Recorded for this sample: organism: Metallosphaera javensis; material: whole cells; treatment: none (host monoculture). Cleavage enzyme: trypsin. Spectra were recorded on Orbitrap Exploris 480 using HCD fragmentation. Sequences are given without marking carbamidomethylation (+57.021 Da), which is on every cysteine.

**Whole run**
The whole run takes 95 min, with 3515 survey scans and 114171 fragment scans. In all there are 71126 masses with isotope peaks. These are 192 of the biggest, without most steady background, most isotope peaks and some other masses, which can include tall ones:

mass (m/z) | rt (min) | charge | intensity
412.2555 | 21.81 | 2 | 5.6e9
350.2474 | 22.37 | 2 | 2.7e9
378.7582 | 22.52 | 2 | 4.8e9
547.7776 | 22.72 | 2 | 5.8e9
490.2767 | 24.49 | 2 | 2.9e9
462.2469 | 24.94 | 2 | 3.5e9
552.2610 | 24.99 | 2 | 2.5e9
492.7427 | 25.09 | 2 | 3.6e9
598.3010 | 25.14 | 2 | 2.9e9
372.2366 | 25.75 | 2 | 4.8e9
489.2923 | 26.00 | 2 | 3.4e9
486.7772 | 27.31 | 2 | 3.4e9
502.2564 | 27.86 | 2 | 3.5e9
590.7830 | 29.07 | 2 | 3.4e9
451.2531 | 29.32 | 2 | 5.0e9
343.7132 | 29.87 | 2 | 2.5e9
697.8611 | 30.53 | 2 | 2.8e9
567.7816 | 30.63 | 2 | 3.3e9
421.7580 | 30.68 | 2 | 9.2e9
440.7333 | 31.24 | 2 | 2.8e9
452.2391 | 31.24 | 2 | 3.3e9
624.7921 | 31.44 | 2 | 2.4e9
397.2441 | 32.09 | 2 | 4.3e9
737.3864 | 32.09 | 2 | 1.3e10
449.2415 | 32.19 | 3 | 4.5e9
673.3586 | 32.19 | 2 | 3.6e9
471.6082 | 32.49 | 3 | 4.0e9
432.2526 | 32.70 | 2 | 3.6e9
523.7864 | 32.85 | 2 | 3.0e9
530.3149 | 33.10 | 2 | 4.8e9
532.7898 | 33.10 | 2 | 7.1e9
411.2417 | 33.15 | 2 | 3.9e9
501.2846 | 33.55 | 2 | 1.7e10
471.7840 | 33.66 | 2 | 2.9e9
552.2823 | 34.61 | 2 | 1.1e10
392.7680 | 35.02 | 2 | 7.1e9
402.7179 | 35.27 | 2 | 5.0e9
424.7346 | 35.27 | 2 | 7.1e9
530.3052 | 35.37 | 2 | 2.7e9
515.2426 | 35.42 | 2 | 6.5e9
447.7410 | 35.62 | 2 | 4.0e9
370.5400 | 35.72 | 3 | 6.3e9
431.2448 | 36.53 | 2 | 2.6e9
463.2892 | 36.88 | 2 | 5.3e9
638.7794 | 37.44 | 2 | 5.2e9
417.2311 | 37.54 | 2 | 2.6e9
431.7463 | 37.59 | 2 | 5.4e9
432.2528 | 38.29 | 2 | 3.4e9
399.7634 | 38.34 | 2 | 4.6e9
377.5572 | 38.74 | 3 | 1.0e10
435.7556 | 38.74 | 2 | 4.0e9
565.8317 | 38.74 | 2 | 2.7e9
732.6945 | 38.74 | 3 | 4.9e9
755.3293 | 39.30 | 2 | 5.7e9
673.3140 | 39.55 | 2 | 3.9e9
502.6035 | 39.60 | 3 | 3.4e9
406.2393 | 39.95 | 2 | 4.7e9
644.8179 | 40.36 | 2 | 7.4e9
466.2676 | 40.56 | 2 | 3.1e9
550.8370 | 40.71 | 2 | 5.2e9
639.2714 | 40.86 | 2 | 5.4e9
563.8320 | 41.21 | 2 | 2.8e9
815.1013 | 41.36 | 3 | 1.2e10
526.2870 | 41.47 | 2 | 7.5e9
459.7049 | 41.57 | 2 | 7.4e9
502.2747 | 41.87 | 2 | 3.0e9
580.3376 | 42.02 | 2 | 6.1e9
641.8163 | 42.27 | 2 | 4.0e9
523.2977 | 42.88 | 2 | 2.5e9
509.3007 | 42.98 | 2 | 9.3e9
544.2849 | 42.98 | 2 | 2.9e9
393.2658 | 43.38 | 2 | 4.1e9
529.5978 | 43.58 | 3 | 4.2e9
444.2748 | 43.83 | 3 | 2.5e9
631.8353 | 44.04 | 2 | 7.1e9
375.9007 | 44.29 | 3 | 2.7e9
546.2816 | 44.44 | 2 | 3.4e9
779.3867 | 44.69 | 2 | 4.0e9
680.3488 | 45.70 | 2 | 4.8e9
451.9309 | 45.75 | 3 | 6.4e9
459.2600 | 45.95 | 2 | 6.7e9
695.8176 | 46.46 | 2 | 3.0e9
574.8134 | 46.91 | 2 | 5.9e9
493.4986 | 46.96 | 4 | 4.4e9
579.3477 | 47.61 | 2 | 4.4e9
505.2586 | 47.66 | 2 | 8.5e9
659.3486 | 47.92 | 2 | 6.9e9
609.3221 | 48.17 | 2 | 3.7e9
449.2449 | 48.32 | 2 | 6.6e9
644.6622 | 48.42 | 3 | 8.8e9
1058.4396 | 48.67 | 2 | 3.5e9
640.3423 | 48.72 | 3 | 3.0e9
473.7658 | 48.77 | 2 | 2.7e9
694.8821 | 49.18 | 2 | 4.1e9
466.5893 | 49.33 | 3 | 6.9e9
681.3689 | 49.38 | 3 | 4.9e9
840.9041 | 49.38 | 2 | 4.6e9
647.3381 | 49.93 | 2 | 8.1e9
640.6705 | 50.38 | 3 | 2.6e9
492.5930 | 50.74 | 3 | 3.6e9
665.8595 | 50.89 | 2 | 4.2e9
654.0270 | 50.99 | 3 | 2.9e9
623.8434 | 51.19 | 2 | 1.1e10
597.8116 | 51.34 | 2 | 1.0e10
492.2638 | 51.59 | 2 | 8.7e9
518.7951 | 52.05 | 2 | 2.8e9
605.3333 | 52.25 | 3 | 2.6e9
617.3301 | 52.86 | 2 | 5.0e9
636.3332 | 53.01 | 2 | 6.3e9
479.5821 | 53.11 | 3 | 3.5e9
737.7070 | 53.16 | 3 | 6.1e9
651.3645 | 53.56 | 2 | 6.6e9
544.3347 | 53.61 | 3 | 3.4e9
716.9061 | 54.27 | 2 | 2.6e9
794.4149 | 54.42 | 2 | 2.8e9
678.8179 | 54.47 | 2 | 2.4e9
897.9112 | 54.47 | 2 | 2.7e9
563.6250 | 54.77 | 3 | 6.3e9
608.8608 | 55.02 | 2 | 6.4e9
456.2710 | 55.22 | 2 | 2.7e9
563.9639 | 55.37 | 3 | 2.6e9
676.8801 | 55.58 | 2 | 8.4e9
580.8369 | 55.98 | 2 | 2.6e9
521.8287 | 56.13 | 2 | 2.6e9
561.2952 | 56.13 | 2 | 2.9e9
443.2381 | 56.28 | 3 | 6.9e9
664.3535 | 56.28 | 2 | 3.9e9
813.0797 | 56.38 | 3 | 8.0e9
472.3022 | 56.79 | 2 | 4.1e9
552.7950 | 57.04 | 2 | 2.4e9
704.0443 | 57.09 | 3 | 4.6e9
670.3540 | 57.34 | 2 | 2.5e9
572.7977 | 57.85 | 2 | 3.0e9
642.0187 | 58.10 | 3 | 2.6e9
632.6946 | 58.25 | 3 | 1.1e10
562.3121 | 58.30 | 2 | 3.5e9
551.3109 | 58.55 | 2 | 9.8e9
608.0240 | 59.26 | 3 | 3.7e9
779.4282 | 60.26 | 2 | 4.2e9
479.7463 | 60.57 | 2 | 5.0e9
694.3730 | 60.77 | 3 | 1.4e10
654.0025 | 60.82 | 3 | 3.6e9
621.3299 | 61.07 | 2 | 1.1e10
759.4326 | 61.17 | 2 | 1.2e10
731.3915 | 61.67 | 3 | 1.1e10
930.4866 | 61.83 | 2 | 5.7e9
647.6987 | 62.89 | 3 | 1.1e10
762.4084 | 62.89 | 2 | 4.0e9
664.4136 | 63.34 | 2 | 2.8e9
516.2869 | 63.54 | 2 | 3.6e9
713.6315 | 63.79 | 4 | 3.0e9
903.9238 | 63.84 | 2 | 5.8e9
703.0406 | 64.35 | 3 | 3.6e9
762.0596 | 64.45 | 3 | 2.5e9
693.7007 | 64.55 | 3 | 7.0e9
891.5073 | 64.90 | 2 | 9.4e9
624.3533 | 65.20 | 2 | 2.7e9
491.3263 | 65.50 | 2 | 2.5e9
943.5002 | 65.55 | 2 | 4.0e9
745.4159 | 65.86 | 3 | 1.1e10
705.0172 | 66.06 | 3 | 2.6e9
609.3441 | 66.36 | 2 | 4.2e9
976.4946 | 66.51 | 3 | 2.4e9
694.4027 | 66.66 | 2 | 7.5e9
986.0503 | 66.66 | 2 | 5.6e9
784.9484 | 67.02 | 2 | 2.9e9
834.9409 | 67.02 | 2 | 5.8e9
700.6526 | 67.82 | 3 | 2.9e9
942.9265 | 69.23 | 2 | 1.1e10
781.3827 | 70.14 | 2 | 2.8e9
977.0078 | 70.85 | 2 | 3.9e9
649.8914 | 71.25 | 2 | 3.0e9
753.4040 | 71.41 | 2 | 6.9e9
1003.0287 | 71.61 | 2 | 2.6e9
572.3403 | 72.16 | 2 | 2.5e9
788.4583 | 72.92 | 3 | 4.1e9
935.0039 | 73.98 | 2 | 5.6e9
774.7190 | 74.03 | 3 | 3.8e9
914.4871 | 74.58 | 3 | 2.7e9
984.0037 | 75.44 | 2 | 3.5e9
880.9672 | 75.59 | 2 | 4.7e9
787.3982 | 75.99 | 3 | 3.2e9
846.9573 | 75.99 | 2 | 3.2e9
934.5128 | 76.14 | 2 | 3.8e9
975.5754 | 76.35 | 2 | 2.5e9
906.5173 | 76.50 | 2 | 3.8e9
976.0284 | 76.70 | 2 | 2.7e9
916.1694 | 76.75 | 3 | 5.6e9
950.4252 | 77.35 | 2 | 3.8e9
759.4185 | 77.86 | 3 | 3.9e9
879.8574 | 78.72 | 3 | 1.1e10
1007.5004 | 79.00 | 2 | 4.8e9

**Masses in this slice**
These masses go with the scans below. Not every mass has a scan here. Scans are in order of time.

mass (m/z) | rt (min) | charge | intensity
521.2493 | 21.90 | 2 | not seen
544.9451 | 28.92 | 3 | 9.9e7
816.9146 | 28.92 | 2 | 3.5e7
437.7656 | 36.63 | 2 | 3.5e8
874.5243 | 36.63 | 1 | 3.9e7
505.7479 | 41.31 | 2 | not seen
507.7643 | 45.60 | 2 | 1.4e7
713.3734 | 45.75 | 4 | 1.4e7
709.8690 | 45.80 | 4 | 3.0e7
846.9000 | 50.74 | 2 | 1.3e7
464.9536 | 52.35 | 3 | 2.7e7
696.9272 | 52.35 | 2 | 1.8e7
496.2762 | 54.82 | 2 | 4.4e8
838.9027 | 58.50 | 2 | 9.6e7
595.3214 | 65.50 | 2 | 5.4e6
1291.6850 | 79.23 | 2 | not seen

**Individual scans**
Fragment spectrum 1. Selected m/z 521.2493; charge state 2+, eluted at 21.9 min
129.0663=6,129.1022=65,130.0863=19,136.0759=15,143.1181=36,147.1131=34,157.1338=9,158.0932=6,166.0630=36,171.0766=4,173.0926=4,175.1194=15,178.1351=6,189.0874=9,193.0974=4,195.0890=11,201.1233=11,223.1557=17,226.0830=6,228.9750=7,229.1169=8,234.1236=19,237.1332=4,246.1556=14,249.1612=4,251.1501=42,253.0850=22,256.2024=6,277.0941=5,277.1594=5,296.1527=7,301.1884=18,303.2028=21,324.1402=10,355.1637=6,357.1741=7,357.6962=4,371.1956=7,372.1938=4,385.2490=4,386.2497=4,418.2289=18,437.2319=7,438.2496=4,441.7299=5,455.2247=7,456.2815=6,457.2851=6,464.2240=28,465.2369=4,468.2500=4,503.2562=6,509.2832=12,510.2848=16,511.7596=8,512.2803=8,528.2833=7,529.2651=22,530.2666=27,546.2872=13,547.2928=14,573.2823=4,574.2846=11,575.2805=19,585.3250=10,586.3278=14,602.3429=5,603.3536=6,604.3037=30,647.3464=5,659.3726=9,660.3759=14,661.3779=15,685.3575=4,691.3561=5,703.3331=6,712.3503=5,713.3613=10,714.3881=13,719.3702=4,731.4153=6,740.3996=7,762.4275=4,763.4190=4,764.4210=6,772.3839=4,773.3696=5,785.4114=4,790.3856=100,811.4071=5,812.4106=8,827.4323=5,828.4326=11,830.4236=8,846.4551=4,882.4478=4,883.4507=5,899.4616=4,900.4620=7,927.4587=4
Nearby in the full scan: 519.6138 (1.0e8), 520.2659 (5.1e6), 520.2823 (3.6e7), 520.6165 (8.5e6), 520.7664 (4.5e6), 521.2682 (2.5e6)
What each peak is: -
What it could be: unknown

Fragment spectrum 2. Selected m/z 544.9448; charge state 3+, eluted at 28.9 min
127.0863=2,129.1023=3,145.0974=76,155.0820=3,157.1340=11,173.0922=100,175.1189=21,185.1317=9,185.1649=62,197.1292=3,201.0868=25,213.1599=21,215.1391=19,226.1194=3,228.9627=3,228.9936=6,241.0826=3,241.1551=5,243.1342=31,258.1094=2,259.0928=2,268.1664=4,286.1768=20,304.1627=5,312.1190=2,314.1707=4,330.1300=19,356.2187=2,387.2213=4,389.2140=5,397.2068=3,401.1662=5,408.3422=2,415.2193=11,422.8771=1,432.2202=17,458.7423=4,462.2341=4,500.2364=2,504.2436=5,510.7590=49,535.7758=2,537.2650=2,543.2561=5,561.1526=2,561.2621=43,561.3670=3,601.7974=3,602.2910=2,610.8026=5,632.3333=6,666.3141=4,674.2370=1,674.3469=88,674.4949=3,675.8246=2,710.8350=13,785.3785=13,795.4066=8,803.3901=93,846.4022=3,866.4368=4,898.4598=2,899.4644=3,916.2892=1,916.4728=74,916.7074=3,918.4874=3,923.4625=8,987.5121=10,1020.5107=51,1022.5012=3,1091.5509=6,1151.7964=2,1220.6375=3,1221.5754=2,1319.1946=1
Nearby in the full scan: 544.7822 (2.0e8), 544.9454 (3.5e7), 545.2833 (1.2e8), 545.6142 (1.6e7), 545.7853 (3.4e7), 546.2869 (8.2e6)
What each peak is: 175.1189 y1, 389.2140 y3, 504.2436 y4, 632.3333 y5, 795.4066 y6, 866.4368 y7, 923.4625 y8, 462.2341 y8^2+, 1020.5107 y9, 510.7590 y9^2+, 1091.5509 y10, 610.8026 y11^2+, 710.8350 y13^2+, 213.1599 b2, 537.2650 y10-H2O^2+, 601.7974 y11-H2O^2+, 602.2910 y11-NH3^2+, 666.3141 y12-H2O^2+, 185.1649 a2, 226.1194 int. APG, 312.1190 int. AEE-H2O, 314.1707 int. IAE, 330.1300 int. AEE, 401.1662 int. AEEA
What it could be:
1) VIAEEAPGAYKDVDR (99%)

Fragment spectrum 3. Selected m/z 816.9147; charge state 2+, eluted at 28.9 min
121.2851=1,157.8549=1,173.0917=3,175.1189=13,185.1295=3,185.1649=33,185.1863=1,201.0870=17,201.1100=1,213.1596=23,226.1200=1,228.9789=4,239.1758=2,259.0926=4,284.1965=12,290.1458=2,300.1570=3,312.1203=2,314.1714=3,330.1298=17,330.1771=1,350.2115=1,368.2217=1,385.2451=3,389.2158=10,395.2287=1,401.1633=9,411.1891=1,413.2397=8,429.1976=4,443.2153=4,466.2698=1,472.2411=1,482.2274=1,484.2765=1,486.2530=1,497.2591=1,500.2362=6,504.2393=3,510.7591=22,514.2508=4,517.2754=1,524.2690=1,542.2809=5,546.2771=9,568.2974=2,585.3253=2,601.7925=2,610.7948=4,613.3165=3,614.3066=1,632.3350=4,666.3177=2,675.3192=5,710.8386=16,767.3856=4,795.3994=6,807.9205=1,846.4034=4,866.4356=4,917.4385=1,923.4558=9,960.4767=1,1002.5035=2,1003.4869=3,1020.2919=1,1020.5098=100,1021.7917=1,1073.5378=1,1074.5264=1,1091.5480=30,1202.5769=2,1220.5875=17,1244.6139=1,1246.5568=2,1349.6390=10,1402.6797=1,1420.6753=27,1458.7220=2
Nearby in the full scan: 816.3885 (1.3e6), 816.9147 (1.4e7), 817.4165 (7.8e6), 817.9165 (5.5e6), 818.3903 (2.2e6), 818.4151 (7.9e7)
Same neutral mass as scan 2, at another charge and at about the same time. The peaks in common include scan 2's y6, y7, y8, y9, y9^2+, y10, y11^2+ and y13^2+.
What each peak is: 175.1189 y1, 290.1458 y2, 389.2158 y3, 504.2393 y4, 632.3350 y5, 795.3994 y6, 866.4356 y7, 923.4558 y8, 1020.5098 y9, 510.7591 y9^2+, 1091.5480 y10, 546.2771 y10^2+, 1220.5875 y11, 610.7948 y11^2+, 1349.6390 y12, 675.3192 y12^2+, 1420.6753 y13, 710.8386 y13^2+, 213.1596 b2, 284.1965 b3, 413.2397 b4, 542.2809 b5, 613.3165 b6, 767.3856 b8, 1244.6139 b12, 1458.7220 b14, 1002.5035 y9-H2O, 1003.4869 y9-NH3, 1073.5378 y10-H2O, 1074.5264 y10-NH3, 1202.5769 y11-H2O, 601.7925 y11-H2O^2+, 666.3177 y12-H2O^2+, 395.2287 b4-H2O, 524.2690 b5-H2O, 185.1649 a2, 385.2451 a4, 585.3253 a6, 173.0917 int. AE-CO, 185.1295 int. IA, 201.0870 int. AE, 226.1200 int. APG, 259.0926 int. EE, 312.1203 int. AEE-H2O, 314.1714 int. IAE, 330.1298 int. AEE, 401.1633 int. AEEA, 443.2153 int. IAEE, 517.2754 int. PGAYK
What it could be:
1) VIAEEAPGAYKDVDR (99%)

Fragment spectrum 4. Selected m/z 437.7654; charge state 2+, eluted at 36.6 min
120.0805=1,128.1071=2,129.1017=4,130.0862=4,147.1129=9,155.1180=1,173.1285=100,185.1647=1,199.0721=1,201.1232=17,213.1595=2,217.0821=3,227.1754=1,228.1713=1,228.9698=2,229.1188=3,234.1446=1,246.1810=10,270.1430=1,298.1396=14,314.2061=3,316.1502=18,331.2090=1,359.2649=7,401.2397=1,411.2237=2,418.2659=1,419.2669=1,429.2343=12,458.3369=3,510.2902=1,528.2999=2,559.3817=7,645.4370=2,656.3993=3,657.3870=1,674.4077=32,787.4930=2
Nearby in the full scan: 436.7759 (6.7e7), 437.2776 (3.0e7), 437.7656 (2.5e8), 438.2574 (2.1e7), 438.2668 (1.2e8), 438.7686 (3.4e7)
What each peak is: 147.1129 y1, 246.1810 y2, 359.2649 y3, 458.3369 y4, 559.3817 y5, 674.4077 y6, 787.4930 y7, 201.1232 b2, 316.1502 b3, 129.1017 y1-H2O, 130.0862 y1-NH3, 228.1713 y2-H2O, 656.3993 y6-H2O, 657.3870 y6-NH3, 298.1396 b3-H2O, 173.1285 a2, 185.1647 int. VL-CO, 199.0721 int. DT-H2O, 213.1595 int. VL, 217.0821 int. DT, 229.1188 int. LD, 314.2061 int. TVL, 429.2343 int. LDTV
What it could be:
1) SLDTVLVK (99%)

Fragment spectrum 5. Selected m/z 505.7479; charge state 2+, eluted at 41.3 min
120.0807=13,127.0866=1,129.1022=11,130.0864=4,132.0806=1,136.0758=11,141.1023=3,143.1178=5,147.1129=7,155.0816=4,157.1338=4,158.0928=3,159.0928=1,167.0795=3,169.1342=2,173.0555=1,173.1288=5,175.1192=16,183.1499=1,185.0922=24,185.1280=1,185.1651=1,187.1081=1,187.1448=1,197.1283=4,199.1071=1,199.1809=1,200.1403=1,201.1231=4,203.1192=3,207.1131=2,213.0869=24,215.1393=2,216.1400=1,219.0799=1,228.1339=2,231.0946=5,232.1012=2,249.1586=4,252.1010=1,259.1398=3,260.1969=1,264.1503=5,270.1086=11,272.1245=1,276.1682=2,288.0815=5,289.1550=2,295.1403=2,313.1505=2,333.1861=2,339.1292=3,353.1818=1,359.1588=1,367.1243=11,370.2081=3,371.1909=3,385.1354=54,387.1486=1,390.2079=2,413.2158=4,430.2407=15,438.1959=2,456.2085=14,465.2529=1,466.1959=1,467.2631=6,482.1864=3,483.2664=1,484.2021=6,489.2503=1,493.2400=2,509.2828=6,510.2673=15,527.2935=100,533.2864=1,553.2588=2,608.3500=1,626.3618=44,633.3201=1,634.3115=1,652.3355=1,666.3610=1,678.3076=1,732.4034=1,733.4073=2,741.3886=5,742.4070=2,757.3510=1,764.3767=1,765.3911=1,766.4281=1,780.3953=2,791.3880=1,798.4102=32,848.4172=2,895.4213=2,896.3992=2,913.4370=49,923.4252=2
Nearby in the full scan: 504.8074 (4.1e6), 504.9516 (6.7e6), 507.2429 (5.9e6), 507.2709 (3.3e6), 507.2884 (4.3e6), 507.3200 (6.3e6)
What each peak is: 175.1192 y1, 276.1682 y2, 333.1861 y3, 430.2407 y4, 527.2935 y5, 264.1503 y5^2+, 626.3618 y6, 741.3886 y7, 798.4102 y8, 913.4370 y9, 213.0869 b2, 270.1086 b3, 385.1354 b4, 484.2021 b5, 678.3076 b7, 158.0928 y1-NH3, 259.1398 y2-NH3, 413.2158 y4-NH3, 509.2828 y5-H2O, 510.2673 y5-NH3, 608.3500 y6-H2O, 780.3953 y8-H2O, 895.4213 y9-H2O, 252.1010 b3-H2O, 367.1243 b4-H2O, 466.1959 b5-H2O, 185.0922 a2, 456.2085 a5, 127.0866 int. PG-CO, 155.0816 int. PG, 169.1342 int. VP-CO, 173.0555 int. DG, 197.1283 int. VP, 272.1245 int. GDV, 288.0815 int. DGD, 353.1818 int. PPGT, 387.1486 int. DGDV
What it could be:
1) PDGDVPPGTR (99%)

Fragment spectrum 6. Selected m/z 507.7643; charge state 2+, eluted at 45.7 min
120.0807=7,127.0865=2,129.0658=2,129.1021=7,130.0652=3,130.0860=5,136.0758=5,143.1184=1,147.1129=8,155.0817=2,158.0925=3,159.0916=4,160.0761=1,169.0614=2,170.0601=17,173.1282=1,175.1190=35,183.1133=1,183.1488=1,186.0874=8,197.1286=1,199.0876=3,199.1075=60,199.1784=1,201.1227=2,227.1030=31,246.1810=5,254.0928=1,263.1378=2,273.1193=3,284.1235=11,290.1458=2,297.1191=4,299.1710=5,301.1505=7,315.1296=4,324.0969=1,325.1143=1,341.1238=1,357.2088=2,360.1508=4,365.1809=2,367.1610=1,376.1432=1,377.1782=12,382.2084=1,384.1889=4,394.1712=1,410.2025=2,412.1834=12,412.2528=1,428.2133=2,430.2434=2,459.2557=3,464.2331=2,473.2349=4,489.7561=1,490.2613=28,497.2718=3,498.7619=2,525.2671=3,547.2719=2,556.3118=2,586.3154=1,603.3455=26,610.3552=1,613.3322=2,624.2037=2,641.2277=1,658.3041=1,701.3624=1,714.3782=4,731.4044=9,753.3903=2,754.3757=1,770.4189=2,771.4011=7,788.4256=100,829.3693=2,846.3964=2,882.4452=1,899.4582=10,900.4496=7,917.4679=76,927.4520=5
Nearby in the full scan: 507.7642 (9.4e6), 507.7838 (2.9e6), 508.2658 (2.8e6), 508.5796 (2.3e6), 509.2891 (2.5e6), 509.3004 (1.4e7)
What each peak is: 175.1190 y1, 290.1458 y2, 377.1782 y3, 490.2613 y4, 603.3455 y5, 731.4044 y6, 788.4256 y7, 917.4679 y8, 227.1030 b2, 284.1235 b3, 412.1834 b4, 525.2671 b5, 158.0925 y1-NH3, 273.1193 y2-NH3, 360.1508 y3-NH3, 473.2349 y4-NH3, 586.3154 y5-NH3, 714.3782 y6-NH3, 770.4189 y7-H2O, 771.4011 y7-NH3, 899.4582 y8-H2O, 900.4496 y8-NH3, 394.1712 b4-H2O, 199.1075 a2, 384.1889 a4, 497.2718 a5, 498.7619 prec-H2O^2+, 173.1282 int. LS-CO, 183.1133 int. LS-H2O, 186.0874 int. GQ, 201.1227 int. LS, 297.1191 int. EGQ-H2O, 299.1710 int. GQI, 315.1296 int. EGQ, 412.2528 int. GQIL, 428.2133 int. EGQI
What it could be:
1) PEGQILSDR (99%)

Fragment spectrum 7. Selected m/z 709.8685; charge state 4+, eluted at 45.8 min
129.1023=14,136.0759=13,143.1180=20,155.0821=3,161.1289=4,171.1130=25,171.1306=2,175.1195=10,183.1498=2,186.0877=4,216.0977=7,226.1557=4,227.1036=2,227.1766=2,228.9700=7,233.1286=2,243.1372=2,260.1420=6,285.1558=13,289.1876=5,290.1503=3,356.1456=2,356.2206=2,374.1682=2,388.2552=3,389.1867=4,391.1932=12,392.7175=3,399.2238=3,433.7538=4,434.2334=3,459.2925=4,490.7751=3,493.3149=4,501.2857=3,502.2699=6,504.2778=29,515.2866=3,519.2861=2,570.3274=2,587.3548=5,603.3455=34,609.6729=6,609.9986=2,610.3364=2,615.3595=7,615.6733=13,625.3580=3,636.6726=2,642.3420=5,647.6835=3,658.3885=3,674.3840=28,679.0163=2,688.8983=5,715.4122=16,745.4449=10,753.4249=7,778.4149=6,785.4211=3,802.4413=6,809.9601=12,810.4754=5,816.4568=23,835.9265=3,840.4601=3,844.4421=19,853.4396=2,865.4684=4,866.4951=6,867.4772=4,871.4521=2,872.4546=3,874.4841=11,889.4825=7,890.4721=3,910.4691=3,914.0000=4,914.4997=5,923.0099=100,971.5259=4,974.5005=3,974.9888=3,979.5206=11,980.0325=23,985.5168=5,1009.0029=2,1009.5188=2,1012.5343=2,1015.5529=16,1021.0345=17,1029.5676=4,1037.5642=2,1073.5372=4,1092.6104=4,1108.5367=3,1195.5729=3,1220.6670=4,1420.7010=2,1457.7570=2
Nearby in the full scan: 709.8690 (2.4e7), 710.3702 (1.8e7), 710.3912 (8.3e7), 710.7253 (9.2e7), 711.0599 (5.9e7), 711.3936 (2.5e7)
What each peak is: 175.1195 y1, 290.1503 y2, 515.2866 y14^3+, 260.1420 b2, 389.1867 b3, 502.2699 b4, 615.3595 b5, 778.4149 b6, 1108.5367 b9, 1195.5729 b10, 1420.7010 b12, 844.4421 b15^2+, 974.5005 b17^2+, 679.0163 b18^3+, 243.1372 y4-NH3^2+, 392.7175 y7-NH3^2+, 871.4521 y8-NH3, 1021.0345 y19-NH3^2+, 186.0877 b3-H2O^2+, 835.9265 b15-NH3^2+, 1009.0029 b18-H2O^2+, 1009.5188 b18-NH3^2+, 1073.5372 b19-H2O^2+, 136.0759 immonium Y, 872.4546 y8-NH3 iso1
What it could be:
1) MKEIIYSENSPKPIGPYSQ[+0.9840]AVLVDR at M+1 (60%)
2) MKEIIYSENSPKPIGPYSQAVLVDR at M+2 (30%)
Deamidation and a 13C precursor both add about 1 Da.

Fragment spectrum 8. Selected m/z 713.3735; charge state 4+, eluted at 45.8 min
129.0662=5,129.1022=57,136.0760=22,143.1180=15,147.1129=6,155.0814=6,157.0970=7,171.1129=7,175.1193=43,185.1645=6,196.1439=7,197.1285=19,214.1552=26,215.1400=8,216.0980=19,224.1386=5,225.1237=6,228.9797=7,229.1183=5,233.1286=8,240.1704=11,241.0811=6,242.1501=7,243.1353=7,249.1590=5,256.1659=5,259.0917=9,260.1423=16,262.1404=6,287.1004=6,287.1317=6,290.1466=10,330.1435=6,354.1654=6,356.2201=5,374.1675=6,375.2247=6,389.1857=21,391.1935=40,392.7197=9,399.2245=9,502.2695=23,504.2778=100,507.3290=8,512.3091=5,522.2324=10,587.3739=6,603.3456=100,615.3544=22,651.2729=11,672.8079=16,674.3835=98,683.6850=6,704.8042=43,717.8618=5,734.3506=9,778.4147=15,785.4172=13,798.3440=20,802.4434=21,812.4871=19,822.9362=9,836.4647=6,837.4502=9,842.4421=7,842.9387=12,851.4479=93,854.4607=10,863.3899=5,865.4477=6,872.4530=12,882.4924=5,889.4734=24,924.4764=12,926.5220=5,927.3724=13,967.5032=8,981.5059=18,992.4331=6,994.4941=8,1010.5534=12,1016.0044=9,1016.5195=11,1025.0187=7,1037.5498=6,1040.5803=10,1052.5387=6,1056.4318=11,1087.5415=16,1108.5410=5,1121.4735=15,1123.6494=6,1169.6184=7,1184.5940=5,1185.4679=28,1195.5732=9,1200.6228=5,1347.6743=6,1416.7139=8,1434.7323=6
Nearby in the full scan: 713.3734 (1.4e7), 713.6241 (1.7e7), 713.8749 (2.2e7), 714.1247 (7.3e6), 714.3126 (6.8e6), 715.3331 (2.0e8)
What each peak is: 175.1193 y1, 290.1466 y2, 260.1423 b2, 389.1857 b3, 502.2695 b4, 615.3544 b5, 778.4147 b6, 865.4477 b7, 994.4941 b8, 1108.5410 b9, 1195.5732 b10, 854.4607 b23^3+, 243.1353 y4-NH3^2+, 837.4502 a7, 136.0760 immonium Y
What it could be:
1) MKEIIYSENSPKPIGP[+15.9949]YSQAVLVDR (15%)
2) MKEIIYSENSP[+15.9949]KPIGPYSQAVLVDR (10%)
3) MKEIIYSENSPKP[+15.9949]IGPYSQAVLVDR (10%)
4) none of these (65%)
The peaks do not settle the modification site.

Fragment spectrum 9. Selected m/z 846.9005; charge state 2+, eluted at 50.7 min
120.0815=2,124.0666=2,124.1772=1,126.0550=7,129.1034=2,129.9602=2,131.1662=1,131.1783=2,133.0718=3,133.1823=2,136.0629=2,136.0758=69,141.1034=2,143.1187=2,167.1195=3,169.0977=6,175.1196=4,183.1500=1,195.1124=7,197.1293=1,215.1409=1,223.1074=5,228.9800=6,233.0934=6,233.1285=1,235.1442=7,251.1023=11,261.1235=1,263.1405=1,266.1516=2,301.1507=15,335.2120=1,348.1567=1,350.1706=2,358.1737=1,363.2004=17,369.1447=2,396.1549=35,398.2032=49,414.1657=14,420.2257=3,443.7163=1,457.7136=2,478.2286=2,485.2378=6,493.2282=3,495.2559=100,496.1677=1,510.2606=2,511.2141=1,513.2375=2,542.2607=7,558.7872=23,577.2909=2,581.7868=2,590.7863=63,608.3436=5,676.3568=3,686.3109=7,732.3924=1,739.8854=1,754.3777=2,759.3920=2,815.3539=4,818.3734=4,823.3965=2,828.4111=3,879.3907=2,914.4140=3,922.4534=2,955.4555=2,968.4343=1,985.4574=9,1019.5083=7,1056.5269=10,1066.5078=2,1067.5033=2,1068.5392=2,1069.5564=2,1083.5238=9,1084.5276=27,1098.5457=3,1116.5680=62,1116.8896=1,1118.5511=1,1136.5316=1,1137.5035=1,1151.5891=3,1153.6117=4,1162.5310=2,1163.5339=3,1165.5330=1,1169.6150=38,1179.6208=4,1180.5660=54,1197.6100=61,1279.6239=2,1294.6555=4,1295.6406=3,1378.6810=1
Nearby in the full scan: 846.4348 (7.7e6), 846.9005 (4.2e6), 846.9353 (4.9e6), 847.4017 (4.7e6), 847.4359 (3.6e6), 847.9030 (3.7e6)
What each peak is: 175.1196 y1, 363.2004 y3, 478.2286 y4, 577.2909 y5, 676.3568 y6, 823.3965 y7, 1083.5238 y9, 542.2607 y9^2+, 1180.5660 y10, 590.7863 y10^2+, 1279.6239 y11, 251.1023 b2, 414.1657 b3, 513.2375 b4, 968.4343 y8-H2O, 1019.5083 y9-CH4SO, 1066.5078 y9-NH3, 510.2606 y9-CH4SO^2+, 1116.5680 y10-CH4SO, 1163.5339 y10-NH3, 558.7872 y10-CH4SO^2+, 581.7868 y10-H2O^2+, 233.0934 b2-H2O, 396.1549 b3-H2O, 223.1074 a2, 485.2378 a4, 350.1706 int. SYV, 358.1737 int. PPY, 136.0758 immonium Y, 1067.5033 y9-NH3 iso1
What it could be:
1) YSYVPPYM[+15.9949]VVDTSR (99%)

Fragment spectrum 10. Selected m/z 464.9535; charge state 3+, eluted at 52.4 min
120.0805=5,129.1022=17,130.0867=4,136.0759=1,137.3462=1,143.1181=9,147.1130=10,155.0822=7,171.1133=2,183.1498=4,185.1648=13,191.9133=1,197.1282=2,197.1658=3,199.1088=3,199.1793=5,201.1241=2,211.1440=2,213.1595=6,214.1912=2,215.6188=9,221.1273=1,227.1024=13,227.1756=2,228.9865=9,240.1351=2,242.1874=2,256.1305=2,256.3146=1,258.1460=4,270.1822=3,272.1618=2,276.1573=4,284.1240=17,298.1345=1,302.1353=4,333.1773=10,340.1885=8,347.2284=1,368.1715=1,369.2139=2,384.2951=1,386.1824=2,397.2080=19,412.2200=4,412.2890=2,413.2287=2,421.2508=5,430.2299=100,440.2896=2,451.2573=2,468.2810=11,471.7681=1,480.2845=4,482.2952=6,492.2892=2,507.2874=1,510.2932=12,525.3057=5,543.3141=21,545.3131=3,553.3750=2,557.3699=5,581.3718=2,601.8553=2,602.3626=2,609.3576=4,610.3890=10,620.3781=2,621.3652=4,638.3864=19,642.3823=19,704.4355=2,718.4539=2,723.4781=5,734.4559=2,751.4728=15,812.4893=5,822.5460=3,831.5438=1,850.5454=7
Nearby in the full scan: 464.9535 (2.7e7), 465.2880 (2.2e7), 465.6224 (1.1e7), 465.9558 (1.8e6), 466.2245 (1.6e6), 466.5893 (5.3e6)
What each peak is: 147.1130 y1, 276.1573 y2, 333.1773 y3, 430.2299 y4, 215.6188 y4^2+, 543.3141 y5, 272.1618 y5^2+, 642.3823 y6, 812.4893 y8, 242.1874 b2, 468.2810 b4, 581.3718 b5, 638.3864 b6, 751.4728 b7, 850.5454 b8, 129.1022 y1-H2O, 130.0867 y1-NH3, 258.1460 y2-H2O, 412.2200 y4-H2O, 525.3057 y5-H2O, 451.2573 b4-NH3, 620.3781 b6-H2O, 621.3652 b6-NH3, 214.1912 a2, 440.2896 a4, 553.3750 a5, 610.3890 a6, 723.4781 a7, 822.5460 a8, 143.1181 int. LG-CO, 155.0822 int. PG, 171.1133 int. LG, 183.1498 int. IP-CO, 185.1648 int. IV-CO, 199.1088 int. PE-CO, 211.1440 int. IP, 213.1595 int. IV, 227.1024 int. PE, 270.1822 int. GIV, 284.1240 int. PGE, 340.1885 int. IPE, 397.2080 int. PELG, 510.2932 int. PELGI, 609.3576 int. PELGIV
What it could be:
1) KIPELGIVIPGEK (99%)

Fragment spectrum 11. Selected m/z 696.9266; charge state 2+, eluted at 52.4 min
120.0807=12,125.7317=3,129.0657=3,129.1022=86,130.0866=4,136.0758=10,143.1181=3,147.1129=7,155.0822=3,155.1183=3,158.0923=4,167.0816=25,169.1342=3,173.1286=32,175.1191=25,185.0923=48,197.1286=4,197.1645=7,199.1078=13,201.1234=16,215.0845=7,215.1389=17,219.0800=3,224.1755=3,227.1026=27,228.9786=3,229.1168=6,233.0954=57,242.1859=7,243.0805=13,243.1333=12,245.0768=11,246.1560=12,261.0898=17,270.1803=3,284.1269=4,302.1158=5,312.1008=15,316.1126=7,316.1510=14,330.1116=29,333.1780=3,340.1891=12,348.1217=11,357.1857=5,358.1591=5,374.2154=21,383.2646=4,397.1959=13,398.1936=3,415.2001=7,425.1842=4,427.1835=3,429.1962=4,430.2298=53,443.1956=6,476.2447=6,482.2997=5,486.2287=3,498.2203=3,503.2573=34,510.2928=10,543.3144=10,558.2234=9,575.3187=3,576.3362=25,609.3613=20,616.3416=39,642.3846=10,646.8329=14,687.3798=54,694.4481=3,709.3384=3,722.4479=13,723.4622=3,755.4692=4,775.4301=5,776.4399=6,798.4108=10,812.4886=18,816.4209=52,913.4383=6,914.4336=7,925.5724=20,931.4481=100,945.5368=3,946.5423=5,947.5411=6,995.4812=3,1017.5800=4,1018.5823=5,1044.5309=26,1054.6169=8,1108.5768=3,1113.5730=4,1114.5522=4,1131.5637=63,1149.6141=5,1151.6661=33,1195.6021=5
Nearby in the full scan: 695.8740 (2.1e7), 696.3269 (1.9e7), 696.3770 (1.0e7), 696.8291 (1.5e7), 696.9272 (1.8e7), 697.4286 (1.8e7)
Same neutral mass as scan 10, at another charge and at about the same time. Recurring here: scan 10's b2, y1, y3, y4, y5, y6 and y8.
What each peak is: 147.1129 y1, 333.1780 y3, 430.2298 y4, 543.3144 y5, 642.3846 y6, 755.4692 y7, 812.4886 y8, 925.5724 y9, 1054.6169 y10, 1151.6661 y11, 576.3362 y11^2+, 242.1859 b2, 129.1022 y1-H2O, 130.0866 y1-NH3, 316.1510 y3-NH3, 224.1755 b2-H2O
What it could be:
1) KIPELGIVIPGEK (99%)

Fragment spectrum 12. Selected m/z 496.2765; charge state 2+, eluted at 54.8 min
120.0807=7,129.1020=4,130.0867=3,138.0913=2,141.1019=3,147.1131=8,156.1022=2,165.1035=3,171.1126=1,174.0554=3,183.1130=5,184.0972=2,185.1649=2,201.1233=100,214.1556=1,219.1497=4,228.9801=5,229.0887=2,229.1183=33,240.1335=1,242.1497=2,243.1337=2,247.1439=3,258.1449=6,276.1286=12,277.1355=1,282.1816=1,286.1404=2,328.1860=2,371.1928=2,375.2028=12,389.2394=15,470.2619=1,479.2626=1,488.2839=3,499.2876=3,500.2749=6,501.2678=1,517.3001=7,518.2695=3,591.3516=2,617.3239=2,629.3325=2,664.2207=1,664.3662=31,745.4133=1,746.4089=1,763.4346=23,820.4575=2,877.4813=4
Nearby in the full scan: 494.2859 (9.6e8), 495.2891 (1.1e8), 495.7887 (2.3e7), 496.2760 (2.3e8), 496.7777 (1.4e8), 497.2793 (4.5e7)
What each peak is: 147.1131 y1, 389.2394 y3, 517.3001 y4, 664.3662 y5, 763.4346 y6, 229.1183 b2, 328.1860 b3, 129.1020 y1-H2O, 130.0867 y1-NH3, 258.1449 y2-H2O, 499.2876 y4-H2O, 500.2749 y4-NH3, 746.4089 y6-NH3, 201.1233 a2, 214.1556 int. QL-CO, 219.1497 int. VF-CO, 242.1497 int. QL, 243.1337 int. LE, 247.1439 int. VF, 371.1928 int. QLE, 375.2028 int. VFQ, 488.2839 int. LVFQ, 120.0807 immonium F
What it could be:
1) DLVFQLEK (85%)
2) none of these (15%)

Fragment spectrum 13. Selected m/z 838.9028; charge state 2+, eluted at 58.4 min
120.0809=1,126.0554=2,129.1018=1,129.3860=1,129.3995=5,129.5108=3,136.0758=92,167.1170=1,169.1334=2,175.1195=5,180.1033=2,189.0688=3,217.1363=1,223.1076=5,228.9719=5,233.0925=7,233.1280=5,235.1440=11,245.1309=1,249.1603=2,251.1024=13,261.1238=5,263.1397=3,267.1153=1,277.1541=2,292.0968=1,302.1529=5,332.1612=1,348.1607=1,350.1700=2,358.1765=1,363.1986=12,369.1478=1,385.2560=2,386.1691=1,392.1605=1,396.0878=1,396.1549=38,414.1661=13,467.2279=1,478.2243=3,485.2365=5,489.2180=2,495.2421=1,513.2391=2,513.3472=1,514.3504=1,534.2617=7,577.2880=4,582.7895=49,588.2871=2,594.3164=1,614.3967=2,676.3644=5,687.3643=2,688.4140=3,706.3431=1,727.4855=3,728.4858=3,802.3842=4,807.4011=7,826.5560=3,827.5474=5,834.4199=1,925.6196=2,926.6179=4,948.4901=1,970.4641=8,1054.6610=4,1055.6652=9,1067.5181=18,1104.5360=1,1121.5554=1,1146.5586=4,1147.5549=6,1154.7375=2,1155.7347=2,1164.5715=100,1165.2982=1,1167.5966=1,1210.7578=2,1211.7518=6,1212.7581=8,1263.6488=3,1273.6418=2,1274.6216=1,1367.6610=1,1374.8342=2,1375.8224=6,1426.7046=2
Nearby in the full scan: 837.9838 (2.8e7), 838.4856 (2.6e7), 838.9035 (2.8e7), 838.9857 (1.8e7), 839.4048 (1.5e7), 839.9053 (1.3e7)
Relative to scan 9, this peptide measures about 16.00 Da lighter. The peaks in common include that scan's b2, b3, b4, y1, y3, y4, y5 and y6. Moved by the same mass, divided by the ion's charge: scan 9's y7 to 807.4011, y9 to 1067.5181, y9^2+ to 534.2617, y10 to 1164.5715, y10^2+ to 582.7895.
What each peak is: 175.1195 y1, 363.1986 y3, 478.2243 y4, 577.2880 y5, 676.3644 y6, 807.4011 y7, 970.4641 y8, 1067.5181 y9, 534.2617 y9^2+, 1164.5715 y10, 582.7895 y10^2+, 1263.6488 y11, 1426.7046 y12, 251.1024 b2, 414.1661 b3, 513.2391 b4, 1146.5586 y10-H2O, 1147.5549 y10-NH3, 233.0925 b2-H2O, 396.1549 b3-H2O, 223.1076 a2, 386.1691 a3, 485.2365 a4, 233.1280 int. PY-CO, 235.1440 int. YV-CO, 261.1238 int. PY, 263.1397 int. YV, 332.1612 int. SYV-H2O, 350.1700 int. SYV, 358.1765 int. PPY, 392.1605 int. PYM, 489.2180 int. PPYM, 588.2871 int. PPYMV, 136.0758 immonium Y
What it could be:
1) YSYVPPYMVVDTSR (99%)
Likely interfering peptide: MGIYGVEVVITKPLR (2+, m/z 837.98): 189.0688 b2, 302.1529 b3, 385.2560 y3, 513.3472 y4, 614.3967 y5, 727.4855 y6, 826.5560 y7, 925.6196 y8, 948.4901 b9, 1054.6610 y9, 1210.7578 y11

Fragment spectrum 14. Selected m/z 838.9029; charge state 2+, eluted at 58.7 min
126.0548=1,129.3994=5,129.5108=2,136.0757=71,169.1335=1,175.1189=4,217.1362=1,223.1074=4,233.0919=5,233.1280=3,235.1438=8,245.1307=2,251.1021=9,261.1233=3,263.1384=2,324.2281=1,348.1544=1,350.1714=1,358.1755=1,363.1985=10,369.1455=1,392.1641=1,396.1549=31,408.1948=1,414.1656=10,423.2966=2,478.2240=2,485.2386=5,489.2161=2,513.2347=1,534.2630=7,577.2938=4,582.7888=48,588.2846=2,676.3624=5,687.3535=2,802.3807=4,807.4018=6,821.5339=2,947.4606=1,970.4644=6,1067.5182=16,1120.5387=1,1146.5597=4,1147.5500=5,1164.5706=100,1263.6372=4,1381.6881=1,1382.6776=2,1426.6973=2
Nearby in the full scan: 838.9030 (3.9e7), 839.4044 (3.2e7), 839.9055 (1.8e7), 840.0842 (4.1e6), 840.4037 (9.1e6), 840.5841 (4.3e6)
The same precursor as scan 13 and at about the same time. Recurring here: scan 13's y7, y8, y9, y9^2+, y10, y10^2+, y11 and y12.
What each peak is: 175.1189 y1, 363.1985 y3, 478.2240 y4, 577.2938 y5, 676.3624 y6, 807.4018 y7, 970.4644 y8, 1067.5182 y9, 534.2630 y9^2+, 1164.5706 y10, 582.7888 y10^2+, 1263.6372 y11, 1426.6973 y12, 251.1021 b2, 414.1656 b3, 513.2347 b4, 1146.5597 y10-H2O, 1147.5500 y10-NH3, 233.0919 b2-H2O, 396.1549 b3-H2O, 223.1074 a2, 485.2386 a4, 233.1280 int. PY-CO, 235.1438 int. YV-CO, 261.1233 int. PY, 263.1384 int. YV, 350.1714 int. SYV, 358.1755 int. PPY, 392.1641 int. PYM, 489.2161 int. PPYM, 588.2846 int. PPYMV, 687.3535 int. PPYMVV, 136.0757 immonium Y
What it could be:
1) YSYVPPYMVVDTSR (99%)

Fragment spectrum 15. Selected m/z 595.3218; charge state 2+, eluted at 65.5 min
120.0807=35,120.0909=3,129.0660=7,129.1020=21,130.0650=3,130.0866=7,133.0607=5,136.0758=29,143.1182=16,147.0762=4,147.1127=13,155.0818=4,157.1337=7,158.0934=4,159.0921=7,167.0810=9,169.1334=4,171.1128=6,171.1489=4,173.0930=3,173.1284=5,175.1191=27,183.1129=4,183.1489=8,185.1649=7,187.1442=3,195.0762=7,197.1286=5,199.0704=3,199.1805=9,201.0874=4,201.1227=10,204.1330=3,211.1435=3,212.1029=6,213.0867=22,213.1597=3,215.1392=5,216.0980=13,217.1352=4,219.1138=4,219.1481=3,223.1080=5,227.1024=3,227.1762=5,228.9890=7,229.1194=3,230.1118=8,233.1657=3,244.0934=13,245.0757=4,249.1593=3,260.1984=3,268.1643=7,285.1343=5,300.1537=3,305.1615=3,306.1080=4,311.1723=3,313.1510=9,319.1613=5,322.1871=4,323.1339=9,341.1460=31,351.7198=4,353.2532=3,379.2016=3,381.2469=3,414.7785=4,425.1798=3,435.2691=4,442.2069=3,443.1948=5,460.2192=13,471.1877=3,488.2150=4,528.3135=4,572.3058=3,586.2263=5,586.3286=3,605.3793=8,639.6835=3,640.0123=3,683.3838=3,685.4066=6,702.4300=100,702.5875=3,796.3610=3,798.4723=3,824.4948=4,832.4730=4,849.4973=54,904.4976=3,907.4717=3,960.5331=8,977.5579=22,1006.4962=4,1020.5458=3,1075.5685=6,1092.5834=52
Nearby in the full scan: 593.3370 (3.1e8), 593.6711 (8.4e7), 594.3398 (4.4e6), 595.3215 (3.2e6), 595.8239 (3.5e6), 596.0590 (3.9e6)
What each peak is: 175.1191 y1, 322.1871 y2, 435.2691 y3, 605.3793 y5, 702.4300 y6, 351.7198 y6^2+, 849.4973 y7, 977.5579 y8, 1092.5834 y9, 213.0867 b2, 341.1460 b3, 488.2150 b4, 158.0934 y1-NH3, 305.1615 y2-NH3, 685.4066 y6-NH3, 832.4730 y7-NH3, 960.5331 y8-NH3, 195.0762 b2-H2O, 323.1339 b3-H2O, 471.1877 b4-NH3, 313.1510 a3, 460.2192 a4, 143.1182 int. GL-CO, 155.0818 int. PG, 171.1128 int. GL, 199.1805 int. LI-CO, 216.0980 int. DQ-CO, 227.1762 int. LI, 244.0934 int. DQ, 268.1643 int. PGL, 381.2469 int. PGLI, 120.0807 immonium F
What it could be:
1) PDQFPGLIFR (99%)

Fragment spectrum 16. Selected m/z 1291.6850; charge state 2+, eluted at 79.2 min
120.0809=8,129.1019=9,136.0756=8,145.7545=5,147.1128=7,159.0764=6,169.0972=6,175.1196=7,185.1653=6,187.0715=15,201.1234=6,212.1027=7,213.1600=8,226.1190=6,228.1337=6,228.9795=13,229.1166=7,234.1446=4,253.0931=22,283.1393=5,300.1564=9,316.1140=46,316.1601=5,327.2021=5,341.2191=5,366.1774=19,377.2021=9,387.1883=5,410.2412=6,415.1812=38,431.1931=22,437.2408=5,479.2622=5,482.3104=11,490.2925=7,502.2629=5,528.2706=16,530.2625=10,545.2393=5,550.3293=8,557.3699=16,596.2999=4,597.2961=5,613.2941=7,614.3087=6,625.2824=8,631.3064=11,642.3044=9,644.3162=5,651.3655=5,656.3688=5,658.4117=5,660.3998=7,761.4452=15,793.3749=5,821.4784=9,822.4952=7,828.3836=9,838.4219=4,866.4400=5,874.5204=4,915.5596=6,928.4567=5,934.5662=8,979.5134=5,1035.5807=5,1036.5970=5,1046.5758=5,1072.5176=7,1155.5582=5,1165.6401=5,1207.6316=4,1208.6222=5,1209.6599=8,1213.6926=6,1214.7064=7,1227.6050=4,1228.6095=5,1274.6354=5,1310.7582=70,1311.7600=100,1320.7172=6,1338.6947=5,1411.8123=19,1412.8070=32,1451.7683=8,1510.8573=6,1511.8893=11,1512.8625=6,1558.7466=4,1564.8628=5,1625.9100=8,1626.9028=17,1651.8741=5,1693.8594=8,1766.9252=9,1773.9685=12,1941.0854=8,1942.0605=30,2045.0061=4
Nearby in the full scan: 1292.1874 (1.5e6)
What each peak is: 147.1128 y1, 377.2021 y3, 490.2925 y4, 660.3998 y6, 761.4452 y7, 874.5204 y8, 1213.6926 y11, 1310.7582 y12, 1411.8123 y13, 1510.8573 y14, 1625.9100 y15, 1941.0854 y18, 187.0715 b2, 316.1140 b3, 415.1812 b4, 528.2706 b5, 642.3044 b6, 129.1019 y1-H2O, 625.2824 b6-NH3, 793.3749 b8-NH3, 159.0764 a2, 387.1883 a4, 283.1393 int. NPA, 300.1564 int. AEV, 327.2021 int. VLN, 431.1931 int. PAFD, 437.2408 int. PPEL, 530.2625 int. PAFDV, 631.3064 int. PAFDVT, 120.0809 immonium F, 1214.7064 y11 iso1, 1311.7600 y12 iso1
What it could be:
1) DAEVLNPAFDVTPPELITGIITEK (99%)

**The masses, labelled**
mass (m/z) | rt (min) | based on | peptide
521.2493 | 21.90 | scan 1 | unknown
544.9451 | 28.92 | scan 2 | VIAEEAPGAYKDVDR
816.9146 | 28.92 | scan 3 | VIAEEAPGAYKDVDR
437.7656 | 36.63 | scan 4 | SLDTVLVK
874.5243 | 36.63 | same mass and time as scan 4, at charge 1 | SLDTVLVK
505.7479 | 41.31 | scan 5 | PDGDVPPGTR
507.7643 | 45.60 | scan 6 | PEGQILSDR
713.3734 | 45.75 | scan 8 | MKEIIYSENSPKPIGP[+15.9949]YSQAVLVDR (only a guess)
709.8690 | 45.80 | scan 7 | MKEIIYSENSPKPIGPYSQ[+0.9840]AVLVDR at M+1 (uncertain)
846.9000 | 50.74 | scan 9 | YSYVPPYM[+15.9949]VVDTSR
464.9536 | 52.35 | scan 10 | KIPELGIVIPGEK
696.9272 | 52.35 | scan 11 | KIPELGIVIPGEK
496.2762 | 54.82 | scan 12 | DLVFQLEK
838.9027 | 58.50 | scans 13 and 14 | YSYVPPYMVVDTSR
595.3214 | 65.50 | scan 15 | PDQFPGLIFR
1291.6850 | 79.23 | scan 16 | DAEVLNPAFDVTPPELITGIITEK